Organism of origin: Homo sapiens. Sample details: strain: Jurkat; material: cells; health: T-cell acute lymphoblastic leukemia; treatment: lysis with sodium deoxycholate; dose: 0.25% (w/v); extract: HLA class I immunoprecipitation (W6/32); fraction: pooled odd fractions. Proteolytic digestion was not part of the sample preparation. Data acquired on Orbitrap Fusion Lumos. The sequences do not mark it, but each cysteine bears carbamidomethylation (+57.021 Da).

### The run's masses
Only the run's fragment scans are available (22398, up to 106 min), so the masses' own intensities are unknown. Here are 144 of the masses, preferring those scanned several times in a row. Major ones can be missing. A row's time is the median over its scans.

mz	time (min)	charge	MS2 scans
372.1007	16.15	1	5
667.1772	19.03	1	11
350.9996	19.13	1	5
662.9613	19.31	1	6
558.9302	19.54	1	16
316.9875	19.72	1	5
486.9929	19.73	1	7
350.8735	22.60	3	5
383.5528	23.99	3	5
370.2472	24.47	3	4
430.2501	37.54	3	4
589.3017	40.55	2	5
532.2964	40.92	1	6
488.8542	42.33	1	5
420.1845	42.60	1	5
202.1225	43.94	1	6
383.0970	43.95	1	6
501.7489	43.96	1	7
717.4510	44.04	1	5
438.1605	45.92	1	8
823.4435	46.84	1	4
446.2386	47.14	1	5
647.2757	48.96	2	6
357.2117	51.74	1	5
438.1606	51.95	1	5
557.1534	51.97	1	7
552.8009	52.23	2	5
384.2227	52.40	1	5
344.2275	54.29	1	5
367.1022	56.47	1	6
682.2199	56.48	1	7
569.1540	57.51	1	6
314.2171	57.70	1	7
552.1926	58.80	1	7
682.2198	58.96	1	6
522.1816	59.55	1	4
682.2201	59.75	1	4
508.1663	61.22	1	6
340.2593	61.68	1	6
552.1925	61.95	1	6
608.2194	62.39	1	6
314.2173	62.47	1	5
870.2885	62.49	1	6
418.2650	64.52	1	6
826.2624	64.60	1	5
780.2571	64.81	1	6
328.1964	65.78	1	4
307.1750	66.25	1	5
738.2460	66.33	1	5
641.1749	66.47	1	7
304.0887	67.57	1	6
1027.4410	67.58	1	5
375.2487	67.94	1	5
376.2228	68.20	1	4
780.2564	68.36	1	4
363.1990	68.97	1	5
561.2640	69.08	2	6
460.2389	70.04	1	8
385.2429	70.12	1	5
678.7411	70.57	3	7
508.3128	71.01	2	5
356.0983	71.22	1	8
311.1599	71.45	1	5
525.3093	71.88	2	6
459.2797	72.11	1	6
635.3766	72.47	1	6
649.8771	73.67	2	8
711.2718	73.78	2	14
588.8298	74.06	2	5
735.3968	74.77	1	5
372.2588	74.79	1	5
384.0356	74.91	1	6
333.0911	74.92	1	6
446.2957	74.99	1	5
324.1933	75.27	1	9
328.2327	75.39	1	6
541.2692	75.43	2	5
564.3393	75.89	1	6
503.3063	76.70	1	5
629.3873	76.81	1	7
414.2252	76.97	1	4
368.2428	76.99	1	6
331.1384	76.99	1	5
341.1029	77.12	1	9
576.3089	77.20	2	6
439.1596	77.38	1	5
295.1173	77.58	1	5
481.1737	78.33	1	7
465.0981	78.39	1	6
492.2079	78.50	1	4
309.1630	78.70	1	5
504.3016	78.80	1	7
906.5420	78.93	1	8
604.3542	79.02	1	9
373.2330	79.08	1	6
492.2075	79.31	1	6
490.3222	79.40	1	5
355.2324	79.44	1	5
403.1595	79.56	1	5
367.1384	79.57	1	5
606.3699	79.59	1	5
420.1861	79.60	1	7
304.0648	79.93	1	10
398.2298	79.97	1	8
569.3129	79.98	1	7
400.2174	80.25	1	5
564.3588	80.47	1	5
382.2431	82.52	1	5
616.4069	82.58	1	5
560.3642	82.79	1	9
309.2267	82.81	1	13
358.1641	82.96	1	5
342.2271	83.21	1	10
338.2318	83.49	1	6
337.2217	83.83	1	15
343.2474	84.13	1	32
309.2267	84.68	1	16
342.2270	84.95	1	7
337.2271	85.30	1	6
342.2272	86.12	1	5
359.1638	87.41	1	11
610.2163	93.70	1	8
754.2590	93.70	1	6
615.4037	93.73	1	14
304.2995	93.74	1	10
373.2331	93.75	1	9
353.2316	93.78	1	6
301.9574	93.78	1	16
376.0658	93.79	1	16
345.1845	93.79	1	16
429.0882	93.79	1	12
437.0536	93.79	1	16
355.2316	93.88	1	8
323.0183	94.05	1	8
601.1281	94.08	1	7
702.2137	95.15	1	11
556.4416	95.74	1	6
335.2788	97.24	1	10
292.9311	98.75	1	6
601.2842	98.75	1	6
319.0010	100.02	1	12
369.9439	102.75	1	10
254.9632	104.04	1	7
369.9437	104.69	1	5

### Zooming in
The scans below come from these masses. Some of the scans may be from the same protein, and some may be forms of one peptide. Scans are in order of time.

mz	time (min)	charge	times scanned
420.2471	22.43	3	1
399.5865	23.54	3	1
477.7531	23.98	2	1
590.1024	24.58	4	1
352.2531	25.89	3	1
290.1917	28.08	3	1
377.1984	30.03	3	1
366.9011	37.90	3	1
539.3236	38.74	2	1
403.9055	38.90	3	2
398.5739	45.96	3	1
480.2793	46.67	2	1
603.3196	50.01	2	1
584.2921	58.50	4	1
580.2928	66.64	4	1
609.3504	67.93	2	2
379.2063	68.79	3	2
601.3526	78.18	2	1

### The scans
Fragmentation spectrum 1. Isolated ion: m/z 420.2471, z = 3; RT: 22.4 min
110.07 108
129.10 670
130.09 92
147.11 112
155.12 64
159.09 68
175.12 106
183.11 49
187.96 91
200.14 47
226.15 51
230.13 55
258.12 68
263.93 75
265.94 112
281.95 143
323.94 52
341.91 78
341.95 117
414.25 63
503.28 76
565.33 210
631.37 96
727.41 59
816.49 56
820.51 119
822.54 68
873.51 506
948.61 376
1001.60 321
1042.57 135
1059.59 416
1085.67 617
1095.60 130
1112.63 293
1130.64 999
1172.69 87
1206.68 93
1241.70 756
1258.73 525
Top candidate: KAWGGKKENLK (99%)
Source protein: Fructose-bisphosphate aldolase A (ALDOA, P04075)
Fragment annotation: 129.10 = y1-H2O, 130.09 = y1-NH3, 147.11 = y1, 159.09 = imm. W, 183.11 = b2-NH3, 200.14 = b2, 414.25 = p-H2O+++, 503.28 = y4, 631.37 = y5, 816.49 = y7, 873.51 = y8, 1042.57 = y9-NH3, 1059.59 = y9, 1095.60 = b10-NH3, 1112.63 = b10, 1130.64 = y10, 1258.73 = p

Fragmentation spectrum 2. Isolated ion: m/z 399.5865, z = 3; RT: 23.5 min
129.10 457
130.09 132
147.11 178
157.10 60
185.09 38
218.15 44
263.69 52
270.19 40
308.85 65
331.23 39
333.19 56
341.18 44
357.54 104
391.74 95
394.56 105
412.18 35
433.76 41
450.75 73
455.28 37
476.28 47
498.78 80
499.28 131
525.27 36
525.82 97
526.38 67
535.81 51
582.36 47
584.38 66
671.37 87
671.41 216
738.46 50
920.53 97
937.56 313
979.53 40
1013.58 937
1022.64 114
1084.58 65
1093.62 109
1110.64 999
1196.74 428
Top candidate: RLKKPDQAIK (99%)
Source protein: Acylamino-acid-releasing enzyme (APEH, P13798)
Fragment annotation: 129.10 = y1-H2O, 130.09 = y1-NH3, 147.11 = y1, 263.69 = b4++, 270.19 = b2, 331.23 = y3, 341.18 = int(KPD), 412.18 = int(PDQA), 433.76 = b7++, 455.28 = y8-H2O++, 525.82 = b9++, 526.38 = b4, 671.37 = y6, 738.46 = b6, 920.53 = b8-NH3, 937.56 = b8, 1196.74 = p

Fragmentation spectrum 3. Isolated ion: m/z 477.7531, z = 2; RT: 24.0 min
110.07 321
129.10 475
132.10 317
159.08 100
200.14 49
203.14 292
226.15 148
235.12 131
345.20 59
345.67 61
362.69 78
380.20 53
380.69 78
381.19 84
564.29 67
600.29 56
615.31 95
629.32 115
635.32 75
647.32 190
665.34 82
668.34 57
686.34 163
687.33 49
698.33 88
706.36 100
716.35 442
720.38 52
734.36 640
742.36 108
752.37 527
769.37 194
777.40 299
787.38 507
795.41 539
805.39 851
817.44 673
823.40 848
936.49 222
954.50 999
Top candidate: HPKGGSTSAL (95%)
Source protein: BLOC-3 complex member HPS4 (HPS4, Q9NQG7)
Fragment annotation: 110.07 = imm. H, 132.10 = y1, 159.08 = int(SA), 203.14 = y2, 226.15 = int(PK), 235.12 = b2, 345.20 = b3-H2O, 564.29 = b6, 647.32 = b7-H2O, 665.34 = b7, 720.38 = y8, 734.36 = b8-H2O, 752.37 = b8, 795.41 = a9, 805.39 = b9-H2O, 817.44 = y9, 823.40 = b9, 954.50 = p

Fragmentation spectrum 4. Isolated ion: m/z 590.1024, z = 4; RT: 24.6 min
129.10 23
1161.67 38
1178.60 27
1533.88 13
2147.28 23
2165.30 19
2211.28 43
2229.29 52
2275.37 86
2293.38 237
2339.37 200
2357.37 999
Top candidate: PKFLRNM(+15.99)RFAKKHNKKGLK (60%) / something unlisted (40%)
Source protein: Large ribosomal subunit protein eL29 (RPL29, P47914), if the peptide is right
Fragment annotation: 129.10 = y1-H2O, 1533.88 = b12, 2147.28 = b18-CH4SO, 2211.28 = b18

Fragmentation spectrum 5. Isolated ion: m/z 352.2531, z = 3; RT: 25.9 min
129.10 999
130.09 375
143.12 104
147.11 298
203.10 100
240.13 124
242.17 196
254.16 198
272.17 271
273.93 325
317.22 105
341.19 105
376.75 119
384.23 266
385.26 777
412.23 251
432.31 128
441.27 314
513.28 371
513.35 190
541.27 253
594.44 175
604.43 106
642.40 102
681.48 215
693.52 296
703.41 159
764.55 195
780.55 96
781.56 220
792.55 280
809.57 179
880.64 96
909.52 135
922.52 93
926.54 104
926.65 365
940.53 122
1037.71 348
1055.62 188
Top candidate: KIRKLVAVK (99%)
Source protein: Mixed lineage kinase domain-like protein (MLKL, Q8NB16)
Fragment annotation: 129.10 = y1-H2O, 130.09 = y1-NH3, 147.11 = y1, 317.22 = y3, 792.55 = b7-NH3, 809.57 = b7, 926.65 = y8

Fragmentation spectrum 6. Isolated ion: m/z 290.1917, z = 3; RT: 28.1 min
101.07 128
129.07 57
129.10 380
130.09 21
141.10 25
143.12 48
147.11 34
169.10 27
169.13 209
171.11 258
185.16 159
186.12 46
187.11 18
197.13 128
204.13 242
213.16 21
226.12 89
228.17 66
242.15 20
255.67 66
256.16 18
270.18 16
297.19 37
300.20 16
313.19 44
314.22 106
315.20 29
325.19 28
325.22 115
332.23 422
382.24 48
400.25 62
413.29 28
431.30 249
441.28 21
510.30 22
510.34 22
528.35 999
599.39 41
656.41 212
Top candidate: VLGAPVKGK (99%)
Source protein: Probable ATP-dependent RNA helicase DDX56 (DDX56, Q9NY93)
Fragment annotation: 101.07 = int(GA-CO), 129.07 = int(GA), 129.10 = y1-H2O, 130.09 = y1-NH3, 141.10 = int(AP-CO), 143.12 = int(LG-CO), 147.11 = y1, 169.10 = int(AP), 169.13 = int(PV-CO), 171.11 = int(LG), 185.16 = a2, 186.12 = y2-H2O, 187.11 = y2-NH3, 197.13 = int(PV), 204.13 = y2, 213.16 = b2, 226.12 = int(GAP), 228.17 = int(VK), 242.15 = int(LGA), 256.16 = y5-NH3++, 270.18 = b3, 300.20 = y6++, 314.22 = y3-H2O, 315.20 = y3-NH3, 325.19 = int(GAPV), 325.22 = int(PVK), 332.23 = y3, 382.24 = int(PVKG), 413.29 = y4-H2O, 431.30 = y4, 528.35 = y5, 599.39 = y6, 656.41 = y7

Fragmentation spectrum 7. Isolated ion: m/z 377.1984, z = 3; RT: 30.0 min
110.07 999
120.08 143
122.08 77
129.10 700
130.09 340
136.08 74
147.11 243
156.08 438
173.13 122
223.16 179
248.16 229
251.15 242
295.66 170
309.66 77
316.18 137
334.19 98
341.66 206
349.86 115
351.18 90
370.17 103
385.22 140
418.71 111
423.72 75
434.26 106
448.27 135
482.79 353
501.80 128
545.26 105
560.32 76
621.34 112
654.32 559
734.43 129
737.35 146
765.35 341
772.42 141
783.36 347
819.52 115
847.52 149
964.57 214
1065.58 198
Top candidate: HLM(+15.99)FHTVTK (99%)
Source protein: AT-rich interactive domain-containing protein 2 (ARID2, Q68CP9)
Fragment annotation: 110.07 = imm. H, 120.08 = imm. F, 129.10 = y1-H2O, 130.09 = y1-NH3, 147.11 = y1, 223.16 = a2, 248.16 = y2, 251.15 = b2, 334.19 = b3-CH4SO, 341.66 = b5++, 448.27 = y4, 545.26 = b4, 765.35 = b6-H2O, 783.36 = b6

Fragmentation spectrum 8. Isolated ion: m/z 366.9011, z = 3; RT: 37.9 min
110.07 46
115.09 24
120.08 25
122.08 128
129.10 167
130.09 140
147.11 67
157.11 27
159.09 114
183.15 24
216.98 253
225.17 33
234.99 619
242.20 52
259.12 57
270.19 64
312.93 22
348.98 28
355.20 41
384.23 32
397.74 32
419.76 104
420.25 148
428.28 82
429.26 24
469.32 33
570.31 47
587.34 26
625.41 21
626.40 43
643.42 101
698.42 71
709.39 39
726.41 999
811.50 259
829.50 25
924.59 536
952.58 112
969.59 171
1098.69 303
Top candidate: RIWGGRLIK (99%)
Source protein: Holliday junction recognition protein (HJURP, Q8NCD3)
Fragment annotation: 129.10 = y1-H2O, 130.09 = y1-NH3, 147.11 = y1, 159.09 = imm. W, 242.20 = a2, 270.19 = b2, 355.20 = b6-NH3++, 384.23 = int(GGRL), 420.25 = b7++, 428.28 = a3, 570.31 = b5, 626.40 = y6-NH3, 643.42 = y6, 698.42 = a6, 709.39 = b6-NH3, 726.41 = b6, 829.50 = y7, 924.59 = a8, 952.58 = b8, 1098.69 = p

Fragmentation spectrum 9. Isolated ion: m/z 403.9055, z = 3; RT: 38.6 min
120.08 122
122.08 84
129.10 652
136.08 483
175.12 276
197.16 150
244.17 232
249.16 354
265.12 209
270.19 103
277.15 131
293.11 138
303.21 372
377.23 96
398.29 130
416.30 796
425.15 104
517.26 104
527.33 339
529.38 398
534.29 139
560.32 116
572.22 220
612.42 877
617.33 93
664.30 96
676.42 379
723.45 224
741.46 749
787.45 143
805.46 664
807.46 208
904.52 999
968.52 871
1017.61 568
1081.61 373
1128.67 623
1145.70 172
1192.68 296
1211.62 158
Top candidate: KLYEM(+15.99)ILKR (99%)
Source protein: ADP-ribosylation factor-like protein 4C (ARL4C, P56559)
Fragment annotation: 136.08 = imm. Y, 175.12 = y1, 303.21 = y2, 398.29 = y3-H2O, 416.30 = y3, 517.26 = b4-NH3, 529.38 = y4, 534.29 = b4, 612.42 = y5-CH4SO, 617.33 = b5-CH4SO, 664.30 = b5-NH3, 676.42 = y5, 741.46 = y6-CH4SO, 787.45 = y6-H2O, 805.46 = y6, 904.52 = y7-CH4SO, 968.52 = y7, 1017.61 = y8-CH4SO, 1081.61 = y8

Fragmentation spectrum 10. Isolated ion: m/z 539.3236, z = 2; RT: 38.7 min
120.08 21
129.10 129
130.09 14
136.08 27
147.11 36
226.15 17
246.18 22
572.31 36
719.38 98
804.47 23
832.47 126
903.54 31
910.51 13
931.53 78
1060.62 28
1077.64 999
Top candidate: LSRSQFLVK (95%)
Source protein: RAD9, HUS1, RAD1-interacting nuclear orphan protein 1 (RHNO1, Q9BSD3)
Fragment annotation: 120.08 = imm. F, 129.10 = y1-H2O, 130.09 = y1-NH3, 147.11 = y1, 246.18 = y2, 572.31 = b5, 719.38 = b6, 804.47 = a7, 832.47 = b7, 903.54 = a8, 931.53 = b8, 1077.64 = p

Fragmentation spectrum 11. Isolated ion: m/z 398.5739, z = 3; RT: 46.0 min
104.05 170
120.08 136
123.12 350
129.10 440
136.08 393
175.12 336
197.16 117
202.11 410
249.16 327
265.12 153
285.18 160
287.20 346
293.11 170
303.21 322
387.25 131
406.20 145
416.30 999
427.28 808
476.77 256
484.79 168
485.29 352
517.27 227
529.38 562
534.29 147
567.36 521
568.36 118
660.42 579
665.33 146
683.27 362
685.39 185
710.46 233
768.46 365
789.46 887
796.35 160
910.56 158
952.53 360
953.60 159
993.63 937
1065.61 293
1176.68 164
Relative to scan 9, the neutral mass is about 15.99 Da lighter. The peaks in common include scan 9's b4, y1, y2, y3 and y4. Shifted by that mass: scan 9's y5 to 660.42, y6 to 789.46, y7 to 952.53, y8 to 1065.61.
Top candidate: KLYEMILKR (99%)
Source protein: ADP-ribosylation factor-like protein 4C (ARL4C, P56559)
Fragment annotation: 104.05 = imm. M, 136.08 = imm. Y, 175.12 = y1, 265.12 = int(YE-CO), 293.11 = int(YE), 303.21 = y2, 406.20 = int(LYE), 416.30 = y3, 476.77 = y7++, 517.27 = b4-NH3, 529.38 = y4, 534.29 = b4, 660.42 = y5, 665.33 = b5, 789.46 = y6, 952.53 = y7, 1065.61 = y8

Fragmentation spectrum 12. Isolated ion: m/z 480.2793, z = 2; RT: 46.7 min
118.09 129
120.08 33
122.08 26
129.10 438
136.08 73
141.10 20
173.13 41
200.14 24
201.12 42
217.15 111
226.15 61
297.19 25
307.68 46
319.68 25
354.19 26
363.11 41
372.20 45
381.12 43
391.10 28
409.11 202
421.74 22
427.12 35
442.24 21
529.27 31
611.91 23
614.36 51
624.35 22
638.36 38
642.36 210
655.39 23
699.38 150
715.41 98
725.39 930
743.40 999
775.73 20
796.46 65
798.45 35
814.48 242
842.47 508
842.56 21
Top candidate: SPRTSLTVV (99%)
Source protein: Intercellular adhesion molecule 3 (ICAM3, P32942)
Fragment annotation: 118.09 = y1, 173.13 = int(SL-CO), 201.12 = int(SL), 217.15 = y2, 372.20 = b7++, 421.74 = b8++, 442.24 = b4, 529.27 = b5, 614.36 = a6, 624.35 = b6-H2O, 642.36 = b6, 715.41 = a7, 725.39 = b7-H2O, 743.40 = b7, 814.48 = a8, 842.47 = b8

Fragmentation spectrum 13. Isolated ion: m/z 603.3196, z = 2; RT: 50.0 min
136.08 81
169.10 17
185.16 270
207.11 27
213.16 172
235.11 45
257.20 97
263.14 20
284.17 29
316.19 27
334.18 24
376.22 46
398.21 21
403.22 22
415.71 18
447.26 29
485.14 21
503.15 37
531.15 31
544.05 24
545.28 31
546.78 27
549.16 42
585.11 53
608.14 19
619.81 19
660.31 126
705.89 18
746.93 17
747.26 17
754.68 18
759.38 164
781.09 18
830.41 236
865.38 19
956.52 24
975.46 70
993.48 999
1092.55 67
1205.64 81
Top candidate: IVYAVDFNHK (99%)
Source protein: Cleavage and polyadenylation specificity factor subunit 2 (CPSF2, Q9P2I0)
Fragment annotation: 136.08 = imm. Y, 185.16 = a2, 207.11 = int(YA-CO), 213.16 = b2, 235.11 = int(YA), 263.14 = int(VY), 284.17 = y2, 334.18 = int(VYA), 376.22 = b3, 398.21 = y3, 415.71 = y7++, 447.26 = b4, 545.28 = y4, 546.78 = y9++, 660.31 = y5, 759.38 = y6, 830.41 = y7, 975.46 = y8-H2O, 993.48 = y8, 1092.55 = y9

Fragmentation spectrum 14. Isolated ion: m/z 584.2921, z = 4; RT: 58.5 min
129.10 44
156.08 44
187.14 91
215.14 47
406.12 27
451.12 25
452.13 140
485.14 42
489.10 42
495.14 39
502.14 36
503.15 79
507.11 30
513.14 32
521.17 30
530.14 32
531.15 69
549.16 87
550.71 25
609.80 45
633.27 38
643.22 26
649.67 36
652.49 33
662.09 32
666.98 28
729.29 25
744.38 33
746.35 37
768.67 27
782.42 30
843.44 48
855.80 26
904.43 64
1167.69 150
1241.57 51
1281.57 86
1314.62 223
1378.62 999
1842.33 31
Top candidate: TILETGEVIPPM(+15.99)KEFPDQHH (90%)
Source protein: NADH dehydrogenase [ubiquinone] 1 beta subcomplex subunit 6 (NDUFB6, O95139)
Fragment annotation: 156.08 = y1, 187.14 = a2, 215.14 = b2, 633.27 = y5, 744.38 = b7, 746.35 = y12++, 843.44 = b8, 1281.57 = y10, 1314.62 = y11-CH4SO, 1378.62 = y11

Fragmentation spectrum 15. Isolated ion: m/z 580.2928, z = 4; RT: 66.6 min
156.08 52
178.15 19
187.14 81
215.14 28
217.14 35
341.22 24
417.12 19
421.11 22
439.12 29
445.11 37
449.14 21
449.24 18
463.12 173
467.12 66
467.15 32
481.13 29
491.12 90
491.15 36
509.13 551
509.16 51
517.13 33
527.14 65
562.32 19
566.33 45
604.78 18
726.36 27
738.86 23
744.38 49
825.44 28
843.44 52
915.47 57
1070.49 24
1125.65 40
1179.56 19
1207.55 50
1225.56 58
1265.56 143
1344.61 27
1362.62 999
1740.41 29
Compared with scan 14, this peptide measures about 16.00 Da lighter. Shared peaks include scan 14's b2, b7, b8 and y1. Moved by the same mass: that scan's y10 to 1265.56, y11 to 1362.62.
Top candidate: TILETGEVIPPMKEFPDQHH (90%)
Source protein: NADH dehydrogenase [ubiquinone] 1 beta subcomplex subunit 6 (NDUFB6, O95139)
Fragment annotation: 156.08 = y1, 187.14 = a2, 215.14 = b2, 726.36 = b7-H2O, 744.38 = b7, 825.44 = b8-H2O, 843.44 = b8, 1265.56 = y10, 1344.61 = y11-H2O, 1362.62 = y11

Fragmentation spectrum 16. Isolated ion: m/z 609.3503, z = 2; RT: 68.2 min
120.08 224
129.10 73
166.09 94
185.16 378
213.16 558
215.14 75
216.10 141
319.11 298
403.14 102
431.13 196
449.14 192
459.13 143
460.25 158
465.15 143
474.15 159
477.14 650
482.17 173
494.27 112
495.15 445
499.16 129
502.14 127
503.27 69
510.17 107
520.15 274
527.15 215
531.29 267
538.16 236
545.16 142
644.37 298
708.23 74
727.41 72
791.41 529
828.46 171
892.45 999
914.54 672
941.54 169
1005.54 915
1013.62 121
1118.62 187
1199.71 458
Top candidate: VLLTM(+15.99)IARVAD (99%)
Source protein: Vesicle-trafficking protein SEC22b (SEC22B, O75396)
Fragment annotation: 185.16 = a2, 213.16 = b2, 215.14 = int(LT), 460.25 = y4, 494.27 = y9-H2O++, 503.27 = y9++, 531.29 = y5, 644.37 = y6, 791.41 = y7, 828.46 = y8-CH4SO, 892.45 = y8, 914.54 = b8, 941.54 = y9-CH4SO, 1005.54 = y9, 1013.62 = b9, 1118.62 = y10

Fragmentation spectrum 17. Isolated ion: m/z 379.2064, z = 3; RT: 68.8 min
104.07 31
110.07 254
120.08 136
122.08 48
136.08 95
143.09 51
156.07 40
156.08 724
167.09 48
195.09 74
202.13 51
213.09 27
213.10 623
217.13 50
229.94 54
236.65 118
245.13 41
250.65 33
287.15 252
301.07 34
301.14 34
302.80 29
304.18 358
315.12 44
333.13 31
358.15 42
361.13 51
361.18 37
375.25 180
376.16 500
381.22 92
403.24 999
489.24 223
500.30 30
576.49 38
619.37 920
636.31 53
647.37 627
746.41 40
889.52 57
Top candidate: FRVPFIYGH (99%)
Source protein: Very-long-chain enoyl-CoA reductase (TECR, Q9NZ01)
Fragment annotation: 110.07 = imm. H, 120.08 = imm. F, 136.08 = imm. Y, 156.08 = y1, 195.09 = y2-H2O, 202.13 = b3++, 213.10 = y2, 245.13 = y4++, 250.65 = b4++, 287.15 = b2-NH3, 304.18 = b2, 358.15 = y3-H2O, 375.25 = a3, 376.16 = y3, 403.24 = b3, 489.24 = y4, 500.30 = b4, 619.37 = a5, 636.31 = y5, 647.37 = b5

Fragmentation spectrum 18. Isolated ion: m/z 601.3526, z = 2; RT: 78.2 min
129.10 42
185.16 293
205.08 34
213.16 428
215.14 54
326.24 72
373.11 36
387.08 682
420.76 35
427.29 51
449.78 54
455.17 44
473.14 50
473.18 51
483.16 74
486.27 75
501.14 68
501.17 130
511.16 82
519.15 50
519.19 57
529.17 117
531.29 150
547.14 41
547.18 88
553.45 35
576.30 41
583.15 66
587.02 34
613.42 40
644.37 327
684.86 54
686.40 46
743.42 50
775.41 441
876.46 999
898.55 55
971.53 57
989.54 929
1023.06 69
Relative to scan 16, this peptide measures about 16.00 Da lighter. Recurring here: that scan's b2, y5 and y6. Shifted by that mass: scan 16's b8 to 898.55, y7 to 775.41, y8 to 876.46, y9 to 989.54.
Top candidate: VLLTMIARVAD (99%)
Source protein: Vesicle-trafficking protein SEC22b (SEC22B, O75396)
Fragment annotation: 185.16 = a2, 205.08 = y2, 213.16 = b2, 215.14 = int(LT), 326.24 = b3, 427.29 = b4, 449.78 = b8++, 486.27 = y9-H2O++, 531.29 = y5, 644.37 = y6, 775.41 = y7, 876.46 = y8, 898.55 = b8, 971.53 = y9-H2O, 989.54 = y9

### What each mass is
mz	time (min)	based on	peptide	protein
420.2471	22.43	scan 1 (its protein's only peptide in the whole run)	KAWGGKKENLK	ALDOA (rests on one peptide)
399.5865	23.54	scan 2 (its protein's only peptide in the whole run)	RLKKPDQAIK	APEH (rests on one peptide)
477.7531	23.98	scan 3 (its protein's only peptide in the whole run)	HPKGGSTSAL	HPS4 (rests on one peptide)
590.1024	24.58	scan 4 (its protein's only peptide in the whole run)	PKFLRNM(+15.99)RFAKKHNKKGLK (uncertain)	RPL29, if the peptide is right (rests on one peptide)
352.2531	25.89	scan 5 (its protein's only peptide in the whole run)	KIRKLVAVK	MLKL (rests on one peptide)
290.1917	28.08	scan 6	VLGAPVKGK	DDX56
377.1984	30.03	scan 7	HLM(+15.99)FHTVTK	ARID2
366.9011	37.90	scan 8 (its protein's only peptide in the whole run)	RIWGGRLIK	HJURP (rests on one peptide)
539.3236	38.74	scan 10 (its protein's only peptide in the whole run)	LSRSQFLVK	RHNO1 (rests on one peptide)
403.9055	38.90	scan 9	KLYEM(+15.99)ILKR	ARL4C
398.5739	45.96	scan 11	KLYEMILKR	ARL4C
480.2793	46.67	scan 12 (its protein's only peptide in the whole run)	SPRTSLTVV	ICAM3 (rests on one peptide)
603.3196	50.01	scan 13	IVYAVDFNHK	CPSF2
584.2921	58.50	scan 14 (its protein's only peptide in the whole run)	TILETGEVIPPM(+15.99)KEFPDQHH	NDUFB6 (rests on one peptide)
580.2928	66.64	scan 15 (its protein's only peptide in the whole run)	TILETGEVIPPMKEFPDQHH	NDUFB6 (rests on one peptide)
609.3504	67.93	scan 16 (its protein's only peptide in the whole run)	VLLTM(+15.99)IARVAD	SEC22B (rests on one peptide)
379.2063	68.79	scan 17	FRVPFIYGH	TECR
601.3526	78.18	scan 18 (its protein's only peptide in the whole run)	VLLTMIARVAD	SEC22B (rests on one peptide)